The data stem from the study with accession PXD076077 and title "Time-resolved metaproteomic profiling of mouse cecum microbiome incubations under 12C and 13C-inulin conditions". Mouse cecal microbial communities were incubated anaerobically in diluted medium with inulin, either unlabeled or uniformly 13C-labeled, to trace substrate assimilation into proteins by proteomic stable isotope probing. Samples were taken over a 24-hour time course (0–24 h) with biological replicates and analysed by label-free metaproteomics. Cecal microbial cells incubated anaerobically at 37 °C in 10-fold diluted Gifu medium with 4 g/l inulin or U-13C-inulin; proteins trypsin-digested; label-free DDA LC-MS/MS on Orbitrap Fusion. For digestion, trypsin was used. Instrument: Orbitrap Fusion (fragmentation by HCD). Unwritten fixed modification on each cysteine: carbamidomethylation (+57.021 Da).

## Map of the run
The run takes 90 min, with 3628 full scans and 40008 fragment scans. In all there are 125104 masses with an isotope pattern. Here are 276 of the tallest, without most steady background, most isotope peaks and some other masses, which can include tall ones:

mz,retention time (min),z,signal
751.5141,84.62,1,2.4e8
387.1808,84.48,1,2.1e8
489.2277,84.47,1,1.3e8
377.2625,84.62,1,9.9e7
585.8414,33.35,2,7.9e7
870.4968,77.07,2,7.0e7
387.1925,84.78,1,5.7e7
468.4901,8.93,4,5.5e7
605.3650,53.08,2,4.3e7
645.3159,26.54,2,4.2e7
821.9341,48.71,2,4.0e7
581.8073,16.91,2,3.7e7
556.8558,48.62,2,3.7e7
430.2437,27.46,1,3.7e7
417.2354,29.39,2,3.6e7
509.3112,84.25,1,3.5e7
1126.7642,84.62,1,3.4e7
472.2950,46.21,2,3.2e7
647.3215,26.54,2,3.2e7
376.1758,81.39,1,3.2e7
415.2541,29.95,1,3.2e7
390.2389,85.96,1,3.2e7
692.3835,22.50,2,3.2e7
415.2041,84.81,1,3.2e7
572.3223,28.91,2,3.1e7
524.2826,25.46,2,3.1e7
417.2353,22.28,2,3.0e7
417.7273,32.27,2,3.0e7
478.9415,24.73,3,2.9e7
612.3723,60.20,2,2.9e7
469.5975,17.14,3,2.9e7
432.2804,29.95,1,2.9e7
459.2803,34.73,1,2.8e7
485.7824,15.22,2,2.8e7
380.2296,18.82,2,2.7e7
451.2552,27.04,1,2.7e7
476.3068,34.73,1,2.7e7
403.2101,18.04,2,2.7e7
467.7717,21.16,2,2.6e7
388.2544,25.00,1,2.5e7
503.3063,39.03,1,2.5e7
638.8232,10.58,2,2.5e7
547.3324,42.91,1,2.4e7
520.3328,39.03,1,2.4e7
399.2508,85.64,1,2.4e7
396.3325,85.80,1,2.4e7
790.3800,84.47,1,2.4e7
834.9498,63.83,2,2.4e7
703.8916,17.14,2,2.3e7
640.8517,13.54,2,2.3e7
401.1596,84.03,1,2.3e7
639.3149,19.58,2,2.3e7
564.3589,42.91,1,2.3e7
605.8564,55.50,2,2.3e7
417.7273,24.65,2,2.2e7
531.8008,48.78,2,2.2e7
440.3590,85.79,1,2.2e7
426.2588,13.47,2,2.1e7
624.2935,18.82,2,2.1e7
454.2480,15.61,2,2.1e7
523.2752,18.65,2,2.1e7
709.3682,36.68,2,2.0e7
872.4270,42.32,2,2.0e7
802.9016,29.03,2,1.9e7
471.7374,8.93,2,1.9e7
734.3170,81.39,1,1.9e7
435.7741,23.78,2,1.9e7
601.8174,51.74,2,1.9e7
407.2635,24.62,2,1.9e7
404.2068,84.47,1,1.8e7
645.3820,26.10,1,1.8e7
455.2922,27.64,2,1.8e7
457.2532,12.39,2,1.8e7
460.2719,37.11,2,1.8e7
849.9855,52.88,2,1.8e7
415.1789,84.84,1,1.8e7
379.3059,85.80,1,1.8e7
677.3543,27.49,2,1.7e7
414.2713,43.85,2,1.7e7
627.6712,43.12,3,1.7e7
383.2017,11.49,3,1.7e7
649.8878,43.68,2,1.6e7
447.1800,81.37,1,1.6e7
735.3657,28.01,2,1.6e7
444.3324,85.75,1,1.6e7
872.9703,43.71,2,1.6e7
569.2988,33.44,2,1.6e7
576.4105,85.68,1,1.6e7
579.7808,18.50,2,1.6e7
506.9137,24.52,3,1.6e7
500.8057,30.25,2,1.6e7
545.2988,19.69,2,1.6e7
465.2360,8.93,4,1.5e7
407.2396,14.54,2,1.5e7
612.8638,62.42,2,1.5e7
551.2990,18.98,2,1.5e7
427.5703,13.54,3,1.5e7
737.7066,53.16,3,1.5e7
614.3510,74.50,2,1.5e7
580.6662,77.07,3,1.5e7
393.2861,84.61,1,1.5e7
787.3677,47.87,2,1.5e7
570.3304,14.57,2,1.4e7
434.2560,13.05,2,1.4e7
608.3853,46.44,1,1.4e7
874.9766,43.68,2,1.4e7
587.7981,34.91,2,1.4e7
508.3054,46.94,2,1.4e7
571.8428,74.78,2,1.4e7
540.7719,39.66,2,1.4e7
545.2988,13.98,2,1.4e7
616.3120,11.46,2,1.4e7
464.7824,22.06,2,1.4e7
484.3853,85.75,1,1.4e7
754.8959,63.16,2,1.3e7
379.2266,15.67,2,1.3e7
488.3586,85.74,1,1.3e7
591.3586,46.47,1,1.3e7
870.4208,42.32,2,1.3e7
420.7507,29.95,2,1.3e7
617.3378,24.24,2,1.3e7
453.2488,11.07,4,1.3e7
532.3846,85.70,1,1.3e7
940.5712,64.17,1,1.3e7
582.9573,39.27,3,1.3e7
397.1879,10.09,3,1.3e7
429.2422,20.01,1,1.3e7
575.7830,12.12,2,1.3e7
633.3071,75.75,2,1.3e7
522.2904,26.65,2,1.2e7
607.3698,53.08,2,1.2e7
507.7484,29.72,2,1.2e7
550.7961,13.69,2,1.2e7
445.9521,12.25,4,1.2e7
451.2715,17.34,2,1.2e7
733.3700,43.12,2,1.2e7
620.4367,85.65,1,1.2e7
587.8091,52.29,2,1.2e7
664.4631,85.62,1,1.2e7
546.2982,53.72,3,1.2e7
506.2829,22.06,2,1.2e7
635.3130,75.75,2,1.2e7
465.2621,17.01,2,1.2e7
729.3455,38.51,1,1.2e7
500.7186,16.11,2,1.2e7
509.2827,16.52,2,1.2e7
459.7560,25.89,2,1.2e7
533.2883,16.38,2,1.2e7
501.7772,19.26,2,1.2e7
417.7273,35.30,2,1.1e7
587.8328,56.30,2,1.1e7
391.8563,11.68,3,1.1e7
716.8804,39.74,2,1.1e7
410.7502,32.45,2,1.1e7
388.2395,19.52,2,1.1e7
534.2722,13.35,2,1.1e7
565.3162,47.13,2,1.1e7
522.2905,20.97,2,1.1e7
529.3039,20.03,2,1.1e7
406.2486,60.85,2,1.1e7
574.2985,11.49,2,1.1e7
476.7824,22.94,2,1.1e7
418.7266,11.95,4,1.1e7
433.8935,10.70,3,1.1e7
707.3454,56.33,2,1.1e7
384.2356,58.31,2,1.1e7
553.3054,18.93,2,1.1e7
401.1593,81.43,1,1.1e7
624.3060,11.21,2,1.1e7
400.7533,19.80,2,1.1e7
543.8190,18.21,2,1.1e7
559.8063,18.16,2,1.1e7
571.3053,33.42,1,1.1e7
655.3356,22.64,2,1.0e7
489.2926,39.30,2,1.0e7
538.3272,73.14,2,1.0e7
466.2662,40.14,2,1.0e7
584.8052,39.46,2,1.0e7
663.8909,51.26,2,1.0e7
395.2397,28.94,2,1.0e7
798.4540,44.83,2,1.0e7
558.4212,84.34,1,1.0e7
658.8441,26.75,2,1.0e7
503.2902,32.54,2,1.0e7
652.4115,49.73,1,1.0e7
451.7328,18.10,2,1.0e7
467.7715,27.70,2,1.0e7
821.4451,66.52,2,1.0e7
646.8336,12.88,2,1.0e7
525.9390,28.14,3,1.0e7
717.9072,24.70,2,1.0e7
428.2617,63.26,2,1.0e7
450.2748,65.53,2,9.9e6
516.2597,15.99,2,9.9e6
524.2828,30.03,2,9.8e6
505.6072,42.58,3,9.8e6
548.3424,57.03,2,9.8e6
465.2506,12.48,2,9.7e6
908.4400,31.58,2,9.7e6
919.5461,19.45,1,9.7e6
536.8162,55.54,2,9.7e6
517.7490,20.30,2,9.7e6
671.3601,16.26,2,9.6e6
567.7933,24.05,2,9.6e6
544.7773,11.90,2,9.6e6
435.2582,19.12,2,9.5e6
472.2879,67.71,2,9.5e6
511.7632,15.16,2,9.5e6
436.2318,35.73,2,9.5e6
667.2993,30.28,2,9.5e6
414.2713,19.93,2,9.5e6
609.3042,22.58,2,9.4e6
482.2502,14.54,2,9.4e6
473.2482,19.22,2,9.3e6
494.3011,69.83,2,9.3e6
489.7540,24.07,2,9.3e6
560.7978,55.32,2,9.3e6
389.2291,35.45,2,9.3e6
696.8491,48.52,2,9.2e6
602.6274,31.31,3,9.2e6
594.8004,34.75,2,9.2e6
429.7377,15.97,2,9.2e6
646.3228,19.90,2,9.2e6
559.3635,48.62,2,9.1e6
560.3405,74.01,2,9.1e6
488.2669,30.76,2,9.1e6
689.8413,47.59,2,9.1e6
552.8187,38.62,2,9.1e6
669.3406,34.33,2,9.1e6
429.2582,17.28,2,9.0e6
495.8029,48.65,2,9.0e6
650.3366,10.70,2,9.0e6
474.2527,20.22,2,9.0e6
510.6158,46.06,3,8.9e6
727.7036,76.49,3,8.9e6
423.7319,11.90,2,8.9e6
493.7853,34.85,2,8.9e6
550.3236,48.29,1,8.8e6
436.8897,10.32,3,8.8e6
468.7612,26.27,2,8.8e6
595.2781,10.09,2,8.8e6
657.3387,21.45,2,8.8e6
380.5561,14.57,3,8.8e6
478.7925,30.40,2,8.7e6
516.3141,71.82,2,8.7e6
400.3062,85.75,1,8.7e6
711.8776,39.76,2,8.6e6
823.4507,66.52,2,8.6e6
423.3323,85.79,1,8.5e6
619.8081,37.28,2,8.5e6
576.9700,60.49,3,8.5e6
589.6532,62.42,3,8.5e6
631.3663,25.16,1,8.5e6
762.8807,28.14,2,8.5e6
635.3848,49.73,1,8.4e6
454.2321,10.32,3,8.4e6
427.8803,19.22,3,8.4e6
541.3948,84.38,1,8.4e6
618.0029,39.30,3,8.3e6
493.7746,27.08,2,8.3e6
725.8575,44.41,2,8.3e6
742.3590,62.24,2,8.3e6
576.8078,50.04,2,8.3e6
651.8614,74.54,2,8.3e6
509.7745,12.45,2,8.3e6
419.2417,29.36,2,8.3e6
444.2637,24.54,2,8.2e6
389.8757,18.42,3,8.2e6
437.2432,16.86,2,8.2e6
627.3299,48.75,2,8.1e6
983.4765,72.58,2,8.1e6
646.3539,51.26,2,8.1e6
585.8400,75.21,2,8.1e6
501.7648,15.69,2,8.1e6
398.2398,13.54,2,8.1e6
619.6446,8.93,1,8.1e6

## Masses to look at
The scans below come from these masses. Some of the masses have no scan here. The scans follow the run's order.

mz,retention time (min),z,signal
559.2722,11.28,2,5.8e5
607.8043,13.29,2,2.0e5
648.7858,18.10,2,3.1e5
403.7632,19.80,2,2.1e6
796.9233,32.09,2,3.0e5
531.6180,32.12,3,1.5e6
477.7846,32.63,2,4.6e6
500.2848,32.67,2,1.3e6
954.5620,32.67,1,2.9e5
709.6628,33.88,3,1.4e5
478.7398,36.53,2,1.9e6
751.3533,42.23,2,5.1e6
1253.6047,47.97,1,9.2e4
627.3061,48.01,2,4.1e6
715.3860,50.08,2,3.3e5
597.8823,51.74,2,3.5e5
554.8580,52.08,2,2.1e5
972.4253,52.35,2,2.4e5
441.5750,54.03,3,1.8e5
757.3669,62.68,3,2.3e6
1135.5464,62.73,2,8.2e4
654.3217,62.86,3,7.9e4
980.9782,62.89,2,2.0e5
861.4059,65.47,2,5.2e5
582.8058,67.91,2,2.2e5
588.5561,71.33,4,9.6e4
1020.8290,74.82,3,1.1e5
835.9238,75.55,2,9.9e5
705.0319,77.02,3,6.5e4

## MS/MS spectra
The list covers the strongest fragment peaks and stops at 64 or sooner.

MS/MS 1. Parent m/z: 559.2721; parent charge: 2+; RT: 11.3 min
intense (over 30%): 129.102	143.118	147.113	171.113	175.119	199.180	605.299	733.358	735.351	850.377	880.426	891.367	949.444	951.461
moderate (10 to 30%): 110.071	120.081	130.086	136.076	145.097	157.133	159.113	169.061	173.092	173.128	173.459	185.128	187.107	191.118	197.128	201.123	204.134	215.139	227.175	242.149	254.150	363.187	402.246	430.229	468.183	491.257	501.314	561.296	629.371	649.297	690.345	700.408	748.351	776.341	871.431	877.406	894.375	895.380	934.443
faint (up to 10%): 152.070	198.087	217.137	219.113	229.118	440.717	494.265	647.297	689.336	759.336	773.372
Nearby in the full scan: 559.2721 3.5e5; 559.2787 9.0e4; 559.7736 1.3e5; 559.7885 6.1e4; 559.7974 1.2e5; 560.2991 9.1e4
Top candidate: LIDENGEEAK
ID confidence: fairly confident, 90%
Marked peaks:
- a2, 199.18
- y1-H2O, 129.10
- y8, 891.37
- y1, 147.11
- b2, 227.18
- y1-NH3, 130.09
- y2-NH3, 201.12
- y7, 776.34
- y6, 647.30

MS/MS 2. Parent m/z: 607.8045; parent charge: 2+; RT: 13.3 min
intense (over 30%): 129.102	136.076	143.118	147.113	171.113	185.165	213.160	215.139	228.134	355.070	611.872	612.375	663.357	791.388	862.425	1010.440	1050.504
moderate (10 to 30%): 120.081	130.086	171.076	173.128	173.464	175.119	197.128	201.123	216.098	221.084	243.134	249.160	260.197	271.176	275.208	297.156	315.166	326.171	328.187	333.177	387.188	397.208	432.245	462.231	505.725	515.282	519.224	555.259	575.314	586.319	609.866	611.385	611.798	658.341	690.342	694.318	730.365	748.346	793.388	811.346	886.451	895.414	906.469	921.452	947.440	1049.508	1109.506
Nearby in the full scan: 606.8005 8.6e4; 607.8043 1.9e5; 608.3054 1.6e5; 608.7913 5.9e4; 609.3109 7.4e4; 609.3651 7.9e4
Top candidate: GLGAGSNPEVGEK
ID confidence: confident, 99%
Marked peaks:
- a2, 143.12
- y1-H2O, 129.10
- y1, 147.11
- b2, 171.11
- b3, 228.13
- y1-NH3, 130.09
- int. AGS, 216.10
- y6, 658.34
- int. PEV, 326.17
- y3, 333.18
- y3-H2O, 315.17
- y4, 432.25

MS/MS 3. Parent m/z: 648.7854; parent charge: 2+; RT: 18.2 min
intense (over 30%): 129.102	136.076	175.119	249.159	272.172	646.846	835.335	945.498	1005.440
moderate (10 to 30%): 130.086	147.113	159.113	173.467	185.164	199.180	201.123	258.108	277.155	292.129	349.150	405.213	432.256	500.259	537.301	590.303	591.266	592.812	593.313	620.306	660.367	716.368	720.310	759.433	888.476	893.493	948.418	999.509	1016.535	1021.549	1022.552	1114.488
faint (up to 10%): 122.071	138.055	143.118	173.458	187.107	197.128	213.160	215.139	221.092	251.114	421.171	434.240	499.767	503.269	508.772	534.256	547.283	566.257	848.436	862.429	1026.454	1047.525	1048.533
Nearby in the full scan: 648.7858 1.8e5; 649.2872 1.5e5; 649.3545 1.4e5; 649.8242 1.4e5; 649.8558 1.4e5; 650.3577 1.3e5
Top candidate: AGYGLDECNAAR
ID confidence: confident, 99%
Marked peaks:
- imm(Y), 136.08
- y7, 835.34
- y9, 1005.44
- y1, 175.12
- b3, 292.13
- y6, 720.31
- y5, 591.27
- y8, 948.42
- b4, 349.15

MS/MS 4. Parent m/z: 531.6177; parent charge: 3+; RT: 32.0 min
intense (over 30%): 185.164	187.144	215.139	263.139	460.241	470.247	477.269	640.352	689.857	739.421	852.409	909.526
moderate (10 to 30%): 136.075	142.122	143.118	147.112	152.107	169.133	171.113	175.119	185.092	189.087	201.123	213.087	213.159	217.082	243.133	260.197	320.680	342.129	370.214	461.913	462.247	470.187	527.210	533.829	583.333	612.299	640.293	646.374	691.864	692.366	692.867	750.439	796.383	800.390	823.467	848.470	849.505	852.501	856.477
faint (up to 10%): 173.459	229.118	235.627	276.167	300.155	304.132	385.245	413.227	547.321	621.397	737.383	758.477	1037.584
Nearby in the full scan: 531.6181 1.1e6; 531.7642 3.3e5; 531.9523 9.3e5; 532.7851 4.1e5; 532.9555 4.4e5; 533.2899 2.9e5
Top candidate: LTPDEQGLVGIGHTR
ID confidence: confident, 99%
Marked peaks:
- y6, 640.35
- y4, 470.25
- a2, 187.14
- b2, 215.14
- y7, 739.42
- y13+++, 460.24
- y13++, 689.86
- y9, 909.53
- int. PDEQGL, 640.29
- y6++, 320.68
- int. PDE, 342.13
- int. PDEQG, 527.21
- y5, 583.33
- y7++, 370.21
- y1, 175.12
- int. PDEQ, 470.19
- y8, 852.50
- y10, 1037.58
- y3, 413.23
- y4++, 235.63
- y2, 276.17

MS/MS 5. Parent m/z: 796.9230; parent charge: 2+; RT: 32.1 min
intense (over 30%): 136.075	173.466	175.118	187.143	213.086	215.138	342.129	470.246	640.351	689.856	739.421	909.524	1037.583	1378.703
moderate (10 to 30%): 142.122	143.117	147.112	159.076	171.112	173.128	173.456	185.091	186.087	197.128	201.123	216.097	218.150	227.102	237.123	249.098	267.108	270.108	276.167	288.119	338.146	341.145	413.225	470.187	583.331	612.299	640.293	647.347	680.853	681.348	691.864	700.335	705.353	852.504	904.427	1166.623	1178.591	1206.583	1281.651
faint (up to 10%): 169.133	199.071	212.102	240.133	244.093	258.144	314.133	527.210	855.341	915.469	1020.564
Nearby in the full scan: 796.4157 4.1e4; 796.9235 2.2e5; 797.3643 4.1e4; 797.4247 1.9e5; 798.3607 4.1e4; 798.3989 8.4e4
The same neutral mass as scan 4, at another charge and at about the same time. The peaks in common include scan 4's y4, y5, y6, y7, y8, y9, y10 and y13++.
Top candidate: LTPDEQGLVGIGHTR
ID confidence: confident, 99%
Marked peaks:
- y6, 640.35
- y13++, 689.86
- y9, 909.52
- y7, 739.42
- y4, 470.25
- y13, 1378.70
- int. PD, 213.09
- int. PDE, 342.13
- y10, 1037.58
- y1, 175.12
- a2, 187.14
- b2, 215.14
- int. PDEQ, 470.19
- y11, 1166.62
- int. QG, 186.09
- y12, 1281.65
- int. PD-CO, 185.09
- y2, 276.17
- int. PDEQGL, 640.29
- int. GL, 171.11
- y8, 852.50
- y3, 413.23
- y5, 583.33
- y13-NH3++, 681.35
- b2-H2O, 197.13
- int. GL-CO, 143.12
- y13-H2O++, 680.85
- int. TPD, 314.13
- int. PDEQG, 527.21
- y10-NH3, 1020.56

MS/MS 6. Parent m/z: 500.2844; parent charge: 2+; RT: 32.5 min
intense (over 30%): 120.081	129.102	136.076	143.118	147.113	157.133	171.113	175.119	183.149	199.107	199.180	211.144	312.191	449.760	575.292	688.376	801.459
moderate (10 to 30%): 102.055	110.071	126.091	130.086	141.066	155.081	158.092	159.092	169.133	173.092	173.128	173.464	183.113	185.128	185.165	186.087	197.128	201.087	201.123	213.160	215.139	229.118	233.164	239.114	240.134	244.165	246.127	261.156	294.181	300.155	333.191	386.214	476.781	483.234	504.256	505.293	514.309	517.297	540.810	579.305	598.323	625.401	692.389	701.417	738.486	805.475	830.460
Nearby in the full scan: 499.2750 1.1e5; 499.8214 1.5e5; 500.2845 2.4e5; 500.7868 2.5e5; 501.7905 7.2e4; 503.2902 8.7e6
Top candidate: TPIIAGNWK
ID confidence: confident, 99%
Marked peaks:
- y6, 688.38
- a2, 171.11
- y5, 575.29
- y1-H2O, 129.10
- y7, 801.46
- y1, 147.11
- b2, 199.11
- b3, 312.19
- y8++, 449.76
- y1-NH3, 130.09
- y4, 504.26
- imm(W), 159.09
- y2, 333.19
- b3-H2O, 294.18

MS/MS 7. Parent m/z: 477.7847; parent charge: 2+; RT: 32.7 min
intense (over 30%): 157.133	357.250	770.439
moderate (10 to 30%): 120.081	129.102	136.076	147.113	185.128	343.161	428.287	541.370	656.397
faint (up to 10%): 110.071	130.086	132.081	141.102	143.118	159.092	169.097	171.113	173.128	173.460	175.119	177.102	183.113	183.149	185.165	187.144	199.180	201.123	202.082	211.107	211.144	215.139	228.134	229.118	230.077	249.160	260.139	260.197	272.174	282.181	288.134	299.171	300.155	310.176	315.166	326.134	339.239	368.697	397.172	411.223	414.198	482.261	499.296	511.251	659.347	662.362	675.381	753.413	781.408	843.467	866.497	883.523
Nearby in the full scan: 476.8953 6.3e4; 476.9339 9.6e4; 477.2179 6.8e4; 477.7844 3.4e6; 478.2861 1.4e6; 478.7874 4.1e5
Top candidate: ALDNLPLAK
ID confidence: fairly confident, 90%
Marked peaks:
- a2, 157.13
- y7, 770.44
- y4, 428.29
- b2, 185.13
- y1, 147.11
- y5, 541.37
- y1-H2O, 129.10
- int. LDN, 343.16
- y7-NH3, 753.41
- b4, 414.20
- y2-NH3, 201.12
- y1-NH3, 130.09
- int. LP-CO, 183.15
- int. DN, 230.08
- int. LP, 211.14
- int. NL, 228.13
- b4-NH3, 397.17
- int. LD, 229.12
- y8, 883.52
- int. PLA, 282.18
- y8-NH3, 866.50
- int. DN-CO, 202.08
- b3, 300.16

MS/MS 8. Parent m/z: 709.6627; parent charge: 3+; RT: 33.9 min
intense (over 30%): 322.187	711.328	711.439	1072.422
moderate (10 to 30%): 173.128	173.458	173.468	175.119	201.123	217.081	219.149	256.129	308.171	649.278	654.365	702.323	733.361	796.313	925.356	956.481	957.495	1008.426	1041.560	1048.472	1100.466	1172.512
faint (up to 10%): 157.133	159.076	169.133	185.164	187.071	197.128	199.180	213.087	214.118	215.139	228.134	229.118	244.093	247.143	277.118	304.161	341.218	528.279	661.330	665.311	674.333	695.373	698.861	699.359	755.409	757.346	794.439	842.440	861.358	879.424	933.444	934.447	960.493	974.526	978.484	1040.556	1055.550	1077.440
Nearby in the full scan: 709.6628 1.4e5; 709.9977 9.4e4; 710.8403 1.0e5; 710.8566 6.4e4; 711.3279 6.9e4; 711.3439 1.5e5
Top candidate: KPM(ox)APITSNVFEM(ox)SEEER
ID confidence: confident, 99%
Marked peaks:
- y8, 1072.42
- b9, 956.48
- y1, 175.12
- y7, 925.36
- b6, 654.37
- y8-CH4SO, 1008.43
- y6, 796.31
- y5, 649.28
- y7-CH4SO, 861.36
- b10, 1055.55
- y2, 304.16
- b7, 755.41
- b10++, 528.28
- b8, 842.44

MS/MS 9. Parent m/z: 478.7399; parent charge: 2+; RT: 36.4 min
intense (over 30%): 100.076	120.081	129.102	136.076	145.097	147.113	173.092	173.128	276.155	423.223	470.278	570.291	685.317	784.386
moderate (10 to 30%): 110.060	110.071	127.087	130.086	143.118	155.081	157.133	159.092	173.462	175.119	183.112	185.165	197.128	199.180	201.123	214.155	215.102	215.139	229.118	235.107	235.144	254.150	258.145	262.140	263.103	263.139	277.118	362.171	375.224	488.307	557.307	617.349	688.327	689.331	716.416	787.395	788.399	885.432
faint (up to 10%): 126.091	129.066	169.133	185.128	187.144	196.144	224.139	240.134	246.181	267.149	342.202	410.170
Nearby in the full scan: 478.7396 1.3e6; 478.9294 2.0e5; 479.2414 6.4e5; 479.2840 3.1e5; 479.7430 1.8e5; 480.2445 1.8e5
Top candidate: ATVDFFEK
ID confidence: confident, 99%
Marked peaks:
- y5, 685.32
- y6, 784.39
- a2, 145.10
- imm(F), 120.08
- int. TV-CO, 173.13
- y4, 570.29
- y1, 147.11
- b2, 173.09
- y1-H2O, 129.10
- y3, 423.22
- y2, 276.16
- y1-NH3, 130.09
- y2-H2O, 258.15
- int. TV, 201.12
- int. VDF, 362.17
- int. TV-H2O, 183.11
- b2-H2O, 155.08
- y7, 885.43
- int. FE, 277.12
- b3-H2O, 254.15
- int. DF, 263.10
- int. DF-CO, 235.11
- int. VD, 215.10
- int. DFF, 410.17

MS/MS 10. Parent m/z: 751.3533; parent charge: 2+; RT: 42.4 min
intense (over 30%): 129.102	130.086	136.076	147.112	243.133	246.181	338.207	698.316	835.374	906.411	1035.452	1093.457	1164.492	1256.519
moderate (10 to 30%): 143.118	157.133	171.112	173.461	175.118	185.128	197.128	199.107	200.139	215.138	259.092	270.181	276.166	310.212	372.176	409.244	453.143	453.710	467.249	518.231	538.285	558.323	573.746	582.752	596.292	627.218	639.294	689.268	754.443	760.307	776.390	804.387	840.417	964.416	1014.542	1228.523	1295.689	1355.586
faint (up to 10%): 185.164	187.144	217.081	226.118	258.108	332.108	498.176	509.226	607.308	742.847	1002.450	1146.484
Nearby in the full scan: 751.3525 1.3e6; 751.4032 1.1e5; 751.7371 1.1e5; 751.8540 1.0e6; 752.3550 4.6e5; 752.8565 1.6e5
Top candidate: (pyro)-QLLEEAHCEYVK
ID confidence: confident, 99%
Marked peaks:
- y1, 147.11
- imm(Y), 136.08
- y1-H2O, 129.10
- int. LE, 243.13
- y6, 835.37
- b9, 1093.46
- b3, 338.21
- y1-NH3, 130.09
- b10, 1256.52
- y7, 906.41
- y5, 698.32
- y2, 246.18
- y8, 1035.45
- y9, 1164.49
- b4, 467.25
- int. EE, 259.09
- b11, 1355.59
- int. LE-CO, 215.14
- y10++, 639.29
- y3, 409.24
- a2, 197.13
- a3, 310.21
- b7, 804.39
- b8, 964.42
- a10, 1228.52
- int. CEY, 453.14
- y9-H2O++, 573.75
- int. LEE, 372.18
- y9++, 582.75
- y4, 538.29
- y7++, 453.71
- y8++, 518.23
- b5, 596.29
- a7, 776.39
- y9-H2O, 1146.48
- y8-H2O++, 509.23
- int. EAHC, 498.18

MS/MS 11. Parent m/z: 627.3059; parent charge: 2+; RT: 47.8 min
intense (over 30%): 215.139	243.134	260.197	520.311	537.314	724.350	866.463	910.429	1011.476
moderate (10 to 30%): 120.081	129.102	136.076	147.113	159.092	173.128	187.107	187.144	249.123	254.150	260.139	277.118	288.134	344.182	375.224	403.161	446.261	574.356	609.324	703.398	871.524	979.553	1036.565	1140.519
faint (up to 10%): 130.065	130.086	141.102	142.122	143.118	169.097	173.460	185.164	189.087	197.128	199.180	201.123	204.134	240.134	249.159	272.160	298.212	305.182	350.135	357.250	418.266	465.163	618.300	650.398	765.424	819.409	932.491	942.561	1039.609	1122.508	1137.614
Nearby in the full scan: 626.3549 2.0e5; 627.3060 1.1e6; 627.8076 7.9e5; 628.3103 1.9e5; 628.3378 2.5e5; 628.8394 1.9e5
Top candidate: IETWDYADLK
ID confidence: confident, 99%
Marked peaks:
- a2, 215.14
- y8, 1011.48
- b2, 243.13
- y6, 724.35
- y7, 910.43
- y2, 260.20
- y5, 609.32
- imm(Y), 136.08
- y9, 1140.52
- y1, 147.11
- y1-H2O, 129.10
- imm(W), 159.09
- int. TW-CO, 260.14
- b3, 344.18
- y3, 375.22
- y4, 446.26
- int. TWD, 403.16
- int. TW, 288.13
- y9-H2O, 1122.51
- y1-NH3, 130.09
- precursor-H2O++, 618.30
- int. DYA, 350.14
- int. DYAD, 465.16

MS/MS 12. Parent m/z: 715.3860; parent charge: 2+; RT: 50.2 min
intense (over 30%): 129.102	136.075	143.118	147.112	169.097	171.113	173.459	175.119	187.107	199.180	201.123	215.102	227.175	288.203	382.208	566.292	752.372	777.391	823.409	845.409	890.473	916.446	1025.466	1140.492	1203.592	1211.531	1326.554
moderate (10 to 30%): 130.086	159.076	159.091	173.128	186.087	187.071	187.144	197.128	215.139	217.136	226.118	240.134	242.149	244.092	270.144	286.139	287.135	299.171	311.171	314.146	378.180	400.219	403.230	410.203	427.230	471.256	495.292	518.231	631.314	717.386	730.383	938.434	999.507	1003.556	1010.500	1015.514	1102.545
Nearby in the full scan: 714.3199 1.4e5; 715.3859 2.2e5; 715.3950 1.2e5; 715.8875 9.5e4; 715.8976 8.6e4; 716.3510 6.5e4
Top candidate: LITSVADVINNDR
ID confidence: confident, 99%
Marked peaks:
- y8, 916.45
- a2, 199.18
- y1, 175.12
- y11, 1203.59
- b2, 227.18
- y7, 845.41
- y6, 730.38
- int. VAD, 286.14
- y10, 1102.55
- y9, 1015.51
- y5, 631.31
- y4, 518.23

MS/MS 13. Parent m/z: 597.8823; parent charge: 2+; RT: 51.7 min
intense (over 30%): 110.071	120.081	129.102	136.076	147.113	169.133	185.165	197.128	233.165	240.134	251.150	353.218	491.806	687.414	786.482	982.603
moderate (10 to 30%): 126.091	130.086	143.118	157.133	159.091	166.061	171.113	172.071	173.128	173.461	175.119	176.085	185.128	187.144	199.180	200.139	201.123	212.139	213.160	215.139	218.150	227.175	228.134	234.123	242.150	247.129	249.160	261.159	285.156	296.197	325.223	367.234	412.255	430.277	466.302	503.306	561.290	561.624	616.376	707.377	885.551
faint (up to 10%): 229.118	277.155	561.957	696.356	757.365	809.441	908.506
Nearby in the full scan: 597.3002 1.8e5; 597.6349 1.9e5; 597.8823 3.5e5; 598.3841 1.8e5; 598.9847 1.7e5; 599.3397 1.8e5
Top candidate: VIPVVASVALAR
ID confidence: confident, 99%
Marked peaks:
- y8, 786.48
- y10++, 491.81
- y10, 982.60
- y7, 687.41
- a2, 185.17
- int. PVV, 296.20
- y6, 616.38
- y1, 175.12
- y9, 885.55
- int. PVVA, 367.23
- b2, 213.16
- y4, 430.28

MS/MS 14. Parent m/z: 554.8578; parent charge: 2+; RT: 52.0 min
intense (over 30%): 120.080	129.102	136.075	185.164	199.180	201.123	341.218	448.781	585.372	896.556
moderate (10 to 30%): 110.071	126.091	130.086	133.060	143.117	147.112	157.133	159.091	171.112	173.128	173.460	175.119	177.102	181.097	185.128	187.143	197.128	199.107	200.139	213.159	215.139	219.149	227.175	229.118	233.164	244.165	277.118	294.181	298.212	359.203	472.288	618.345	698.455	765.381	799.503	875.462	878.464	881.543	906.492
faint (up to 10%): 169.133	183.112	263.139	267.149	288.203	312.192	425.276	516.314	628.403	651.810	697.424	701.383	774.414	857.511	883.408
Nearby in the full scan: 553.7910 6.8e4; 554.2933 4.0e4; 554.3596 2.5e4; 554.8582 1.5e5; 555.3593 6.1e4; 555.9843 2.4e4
Top candidate: ILAISLGVPPK at M+1
ID confidence: fairly confident, 90%
Marked peaks:
- a2, 199.18
- y3, 341.22
- y1-H2O, 129.10
- y1, 147.11
- b2, 227.18
- y9, 881.54
- y2, 244.17
- y1-NH3, 130.09
- b3, 298.21
- y7, 697.42

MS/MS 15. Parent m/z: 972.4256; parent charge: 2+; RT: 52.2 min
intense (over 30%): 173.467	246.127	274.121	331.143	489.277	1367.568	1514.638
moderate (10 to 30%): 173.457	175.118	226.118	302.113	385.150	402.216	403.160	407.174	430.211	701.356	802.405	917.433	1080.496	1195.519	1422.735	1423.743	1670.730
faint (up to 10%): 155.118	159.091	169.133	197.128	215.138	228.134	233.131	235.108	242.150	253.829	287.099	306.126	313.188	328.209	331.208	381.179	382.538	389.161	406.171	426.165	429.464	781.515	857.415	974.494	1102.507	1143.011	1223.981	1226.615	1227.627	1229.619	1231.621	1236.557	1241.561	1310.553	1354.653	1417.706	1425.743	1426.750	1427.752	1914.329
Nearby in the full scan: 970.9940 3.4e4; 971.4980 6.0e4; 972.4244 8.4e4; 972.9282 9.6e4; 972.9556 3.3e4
Top candidate: CLGVFGDDYDTPDGTGVR
ID confidence: confident, 99%
Marked peaks:
- b3, 331.14
- a2, 246.13
- y14, 1514.64
- y13, 1367.57
- y5, 489.28
- b2, 274.12
- y8, 802.41
- y7, 701.36
- a4, 402.22
- y10, 1080.50
- y11, 1195.52
- y1, 175.12
- y16, 1670.73
- b4, 430.21
- y9, 917.43
- y3, 331.21
- y12, 1310.55

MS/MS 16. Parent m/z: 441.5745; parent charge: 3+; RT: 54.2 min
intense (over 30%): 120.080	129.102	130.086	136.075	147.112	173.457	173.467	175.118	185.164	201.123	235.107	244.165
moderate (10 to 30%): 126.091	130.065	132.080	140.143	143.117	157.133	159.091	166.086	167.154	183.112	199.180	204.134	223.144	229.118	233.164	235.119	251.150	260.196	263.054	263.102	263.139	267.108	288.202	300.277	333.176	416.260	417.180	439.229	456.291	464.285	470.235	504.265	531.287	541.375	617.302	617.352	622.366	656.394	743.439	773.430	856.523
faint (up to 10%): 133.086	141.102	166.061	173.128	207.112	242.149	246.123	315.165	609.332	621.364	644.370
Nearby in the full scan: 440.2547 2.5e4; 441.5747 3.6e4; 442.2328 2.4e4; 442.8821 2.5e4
Top candidate: no peptide assigned

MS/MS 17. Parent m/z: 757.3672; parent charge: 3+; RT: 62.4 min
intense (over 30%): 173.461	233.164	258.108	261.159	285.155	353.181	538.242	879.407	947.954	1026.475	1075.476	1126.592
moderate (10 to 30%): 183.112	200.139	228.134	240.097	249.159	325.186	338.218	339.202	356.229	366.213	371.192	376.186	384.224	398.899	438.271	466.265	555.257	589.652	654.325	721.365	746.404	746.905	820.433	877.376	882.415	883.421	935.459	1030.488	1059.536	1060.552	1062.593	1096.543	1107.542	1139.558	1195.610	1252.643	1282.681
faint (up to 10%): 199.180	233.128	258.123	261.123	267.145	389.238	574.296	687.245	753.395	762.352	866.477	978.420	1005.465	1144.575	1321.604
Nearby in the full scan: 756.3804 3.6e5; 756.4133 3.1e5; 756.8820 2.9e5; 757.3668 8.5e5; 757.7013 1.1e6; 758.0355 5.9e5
Top candidate: FLDPPLHEFVPTDEEDIEK
ID confidence: confident, 99%
Marked peaks:
- y16++, 947.95
- a2, 233.16
- y9, 1075.48
- y9++, 538.24
- b2, 261.16
- b7, 820.43
- b3, 376.19
- b10, 1195.61
- y7, 877.38
- b9, 1096.54
- int. PPLHEF, 721.37
- int. PTDEED, 687.25
- y6, 762.35
- y17++, 1005.47
- y8, 978.42
- y3, 389.24
- int. PPLHE, 574.30
- y11, 1321.60

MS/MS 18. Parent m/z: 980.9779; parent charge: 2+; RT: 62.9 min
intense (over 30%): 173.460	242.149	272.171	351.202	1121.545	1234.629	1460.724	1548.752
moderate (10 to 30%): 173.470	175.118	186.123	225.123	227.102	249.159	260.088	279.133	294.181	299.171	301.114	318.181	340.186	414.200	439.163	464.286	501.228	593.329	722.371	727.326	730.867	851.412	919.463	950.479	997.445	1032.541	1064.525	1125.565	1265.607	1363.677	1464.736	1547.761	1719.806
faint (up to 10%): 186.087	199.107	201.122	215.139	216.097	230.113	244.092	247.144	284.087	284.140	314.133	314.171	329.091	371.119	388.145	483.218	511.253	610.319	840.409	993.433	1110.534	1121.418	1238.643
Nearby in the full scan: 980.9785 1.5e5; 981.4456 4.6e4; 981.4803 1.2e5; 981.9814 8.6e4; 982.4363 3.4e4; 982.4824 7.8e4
Top candidate: LQGDSPEIGNVEEEIGFK
ID confidence: confident, 99%
Marked peaks:
- y10, 1121.55
- y13, 1460.72
- b2, 242.15
- y3, 351.20
- y11, 1234.63
- y14 13C, 1548.75
- y16, 1719.81
- int. PE, 227.10
- y7, 851.41
- y14, 1547.76
- y4, 464.29
- y8, 950.48
- int. PEI, 340.19
- b2-NH3, 225.12
- y13++, 730.87
- b3, 299.17
- y6, 722.37
- y5, 593.33
- b5, 501.23
- y12, 1363.68
- int. IGF, 318.18
- y9, 1064.53
- int. QGD, 301.11
- y2, 294.18
- b7, 727.33
- b4, 414.20
- int. GDS, 260.09
- int. SPE, 314.13
- b11, 1110.53
- b8, 840.41
- b5-H2O, 483.22
- int. QG, 186.09
- int. QGDS, 388.15
- int. PEIGNV, 610.32
- int. PEIGN, 511.25
- int. PE-CO, 199.11

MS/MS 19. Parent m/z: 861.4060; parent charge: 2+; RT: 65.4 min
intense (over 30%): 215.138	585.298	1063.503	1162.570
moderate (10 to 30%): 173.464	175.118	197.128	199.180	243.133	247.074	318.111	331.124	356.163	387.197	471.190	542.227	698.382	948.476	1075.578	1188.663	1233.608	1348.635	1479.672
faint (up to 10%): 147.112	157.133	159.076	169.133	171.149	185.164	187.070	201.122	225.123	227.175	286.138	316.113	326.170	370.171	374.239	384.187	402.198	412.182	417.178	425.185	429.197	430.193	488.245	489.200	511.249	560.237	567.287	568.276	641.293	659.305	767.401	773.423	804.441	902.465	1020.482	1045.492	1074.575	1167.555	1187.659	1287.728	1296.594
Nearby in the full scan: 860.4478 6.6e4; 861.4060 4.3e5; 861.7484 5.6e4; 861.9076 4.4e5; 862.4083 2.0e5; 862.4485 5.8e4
Top candidate: ELMDAVDSYIPTPDR
ID confidence: confident, 99%
Marked peaks:
- y5, 585.30
- y9, 1063.50
- a2, 215.14
- y10, 1162.57
- y8, 948.48
- b2, 243.13
- y12, 1348.64
- y1, 175.12
- y6, 698.38
- b4-H2O, 471.19
- y3, 387.20
- y11, 1233.61
- int. MDA, 318.11
- b5-H2O, 542.23
- int. MD, 247.07
- y13, 1479.67
- b3-H2O, 356.16
- y5-H2O, 567.29
- b5, 560.24
- b2-H2O, 225.12
- b6-H2O, 641.29
- y5-NH3, 568.28
- int. DA-CO, 159.08
- y4, 488.25
- y3-NH3, 370.17
- int. MDAV, 417.18
- y9-H2O, 1045.49
- int. DAV, 286.14
- b4, 489.20
- b6, 659.31
- int. DA, 187.07

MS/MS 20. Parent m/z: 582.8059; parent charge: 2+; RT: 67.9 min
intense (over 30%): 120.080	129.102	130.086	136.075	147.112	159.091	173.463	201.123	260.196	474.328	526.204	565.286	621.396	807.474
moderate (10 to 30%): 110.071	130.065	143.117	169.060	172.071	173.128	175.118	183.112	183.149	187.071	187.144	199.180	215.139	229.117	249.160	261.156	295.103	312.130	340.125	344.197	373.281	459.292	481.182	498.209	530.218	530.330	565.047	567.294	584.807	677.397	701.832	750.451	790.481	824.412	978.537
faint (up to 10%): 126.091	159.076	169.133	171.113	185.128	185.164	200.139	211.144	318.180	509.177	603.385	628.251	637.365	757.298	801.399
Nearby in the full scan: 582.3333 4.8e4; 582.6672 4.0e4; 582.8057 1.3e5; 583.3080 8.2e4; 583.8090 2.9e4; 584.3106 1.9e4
Top candidate: EGGNWFTLLK
ID confidence: confident, 99%
Marked peaks:
- y5, 621.40
- y1, 147.11
- imm(F), 120.08
- y4, 474.33
- imm(W), 159.09
- y2, 260.20
- y1-NH3, 130.09
- y6, 807.47
- y1-H2O, 129.10
- b5-H2O, 526.20
- b4-H2O, 340.13
- b2-H2O, 169.06
- y3, 373.28
- int. GN, 172.07
- int. TL, 215.14
- y8, 978.54
- b2, 187.07
- int. TL-CO, 187.14
- y5-H2O, 603.39
- a2, 159.08

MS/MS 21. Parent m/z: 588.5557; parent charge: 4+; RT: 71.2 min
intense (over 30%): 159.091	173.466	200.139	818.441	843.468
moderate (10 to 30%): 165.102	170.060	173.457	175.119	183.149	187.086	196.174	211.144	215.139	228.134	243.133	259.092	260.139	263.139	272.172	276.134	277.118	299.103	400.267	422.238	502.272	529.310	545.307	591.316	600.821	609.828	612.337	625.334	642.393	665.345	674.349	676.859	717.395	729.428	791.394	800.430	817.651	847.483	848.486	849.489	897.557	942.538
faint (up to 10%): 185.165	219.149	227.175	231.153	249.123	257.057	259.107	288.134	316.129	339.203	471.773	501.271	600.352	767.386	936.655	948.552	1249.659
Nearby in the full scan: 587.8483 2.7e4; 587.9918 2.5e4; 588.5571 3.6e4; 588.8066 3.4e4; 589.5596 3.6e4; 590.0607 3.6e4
Top candidate: NLKPTYTWEEFVNSLEKPR
ID confidence: confident, 99%
Marked peaks:
- imm(W), 159.09
- y7, 843.47
- a2, 200.14
- b7, 818.44
- y2, 272.17
- y10++, 609.83
- y3, 400.27
- y11++, 674.35
- y4, 529.31
- b6, 717.40
- y6, 729.43
- y9++, 545.31
- y5, 642.39
- y8, 942.54
- b7-H2O, 800.43
- int. LE-CO, 215.14
- int. EF, 277.12
- int. TW-CO, 260.14
- int. EE, 259.09
- b2, 228.13
- y10-H2O++, 600.82
- int. LE, 243.13
- y11-H2O++, 665.35
- y7++, 422.24
- y1, 175.12
- y8++, 471.77
- int. EF-CO, 249.12
- int. EF-H2O, 259.11
- int. TW, 288.13
- int. WE, 316.13
- y12++, 767.39
- b3-NH3, 339.20

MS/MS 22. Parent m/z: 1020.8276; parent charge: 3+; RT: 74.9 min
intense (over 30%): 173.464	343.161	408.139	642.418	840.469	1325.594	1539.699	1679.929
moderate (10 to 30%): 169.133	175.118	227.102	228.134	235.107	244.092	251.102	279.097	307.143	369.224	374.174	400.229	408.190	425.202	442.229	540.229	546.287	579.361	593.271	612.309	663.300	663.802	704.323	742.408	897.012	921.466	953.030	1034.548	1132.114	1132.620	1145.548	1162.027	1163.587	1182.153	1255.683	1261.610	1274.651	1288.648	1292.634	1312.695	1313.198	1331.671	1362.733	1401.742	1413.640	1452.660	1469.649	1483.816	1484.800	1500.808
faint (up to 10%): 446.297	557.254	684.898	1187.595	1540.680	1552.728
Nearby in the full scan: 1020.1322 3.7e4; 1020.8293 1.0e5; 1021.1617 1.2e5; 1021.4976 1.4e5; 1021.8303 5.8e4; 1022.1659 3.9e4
Top candidate: LYNQPNNLFVAGFIGSPQM(ox)NFVNATCK
ID confidence: fairly confident, 90%
Marked peaks:
- y11, 1325.59
- y11++ 13C, 663.80
- y11++, 663.30
- y13, 1469.65
- y5, 593.27
- b12, 1331.67
- b3-NH3, 374.17
- y3, 408.19
- y2, 307.14
- b11, 1274.65

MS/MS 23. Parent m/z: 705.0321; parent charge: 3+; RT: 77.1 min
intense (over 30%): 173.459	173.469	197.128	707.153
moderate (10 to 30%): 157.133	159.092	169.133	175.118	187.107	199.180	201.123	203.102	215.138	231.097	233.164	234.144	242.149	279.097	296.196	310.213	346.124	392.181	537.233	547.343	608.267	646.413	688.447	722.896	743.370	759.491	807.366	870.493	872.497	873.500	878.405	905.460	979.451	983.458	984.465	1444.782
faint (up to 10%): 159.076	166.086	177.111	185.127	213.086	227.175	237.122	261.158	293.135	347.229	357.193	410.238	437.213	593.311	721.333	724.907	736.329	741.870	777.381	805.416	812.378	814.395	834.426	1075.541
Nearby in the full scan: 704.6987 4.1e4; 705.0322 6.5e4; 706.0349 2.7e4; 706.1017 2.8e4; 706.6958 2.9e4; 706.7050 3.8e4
Top candidate: TEDVYLLAILTAAQANM(ox)EK at M+3
ID confidence: confident, 99%
Marked peaks:
- y7, 807.37
- a2, 203.10
- b2, 231.10
- b8, 905.46
- y8, 878.41
- y9, 979.45
- b3, 346.12
- y7-CH4SO, 743.37
- y4, 537.23
- b7, 834.43
- b2-H2O, 213.09
- y6, 736.33
- b6, 721.33

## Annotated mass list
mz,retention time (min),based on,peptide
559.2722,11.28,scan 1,LIDENGEEAK
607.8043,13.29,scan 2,GLGAGSNPEVGEK
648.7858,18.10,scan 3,AGYGLDECNAAR
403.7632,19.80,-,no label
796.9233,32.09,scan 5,LTPDEQGLVGIGHTR
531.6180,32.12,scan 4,LTPDEQGLVGIGHTR
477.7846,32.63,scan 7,ALDNLPLAK
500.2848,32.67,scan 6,TPIIAGNWK
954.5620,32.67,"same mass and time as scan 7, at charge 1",ALDNLPLAK
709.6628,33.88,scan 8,KPM(ox)APITSNVFEM(ox)SEEER
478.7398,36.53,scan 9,ATVDFFEK
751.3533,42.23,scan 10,(pyro)-QLLEEAHCEYVK
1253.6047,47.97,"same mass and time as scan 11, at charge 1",IETWDYADLK
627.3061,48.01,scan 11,IETWDYADLK
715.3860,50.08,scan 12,LITSVADVINNDR
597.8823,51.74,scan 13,VIPVVASVALAR
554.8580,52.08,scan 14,ILAISLGVPPK at M+1
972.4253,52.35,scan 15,CLGVFGDDYDTPDGTGVR
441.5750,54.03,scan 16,no label
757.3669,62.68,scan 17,FLDPPLHEFVPTDEEDIEK
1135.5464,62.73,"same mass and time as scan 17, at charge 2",FLDPPLHEFVPTDEEDIEK
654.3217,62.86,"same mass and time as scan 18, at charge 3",LQGDSPEIGNVEEEIGFK
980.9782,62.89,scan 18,LQGDSPEIGNVEEEIGFK
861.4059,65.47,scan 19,ELMDAVDSYIPTPDR
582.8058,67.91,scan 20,EGGNWFTLLK
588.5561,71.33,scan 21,NLKPTYTWEEFVNSLEKPR
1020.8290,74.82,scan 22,LYNQPNNLFVAGFIGSPQM(ox)NFVNATCK
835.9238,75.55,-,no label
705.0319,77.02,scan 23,TEDVYLLAILTAAQANM(ox)EK at M+3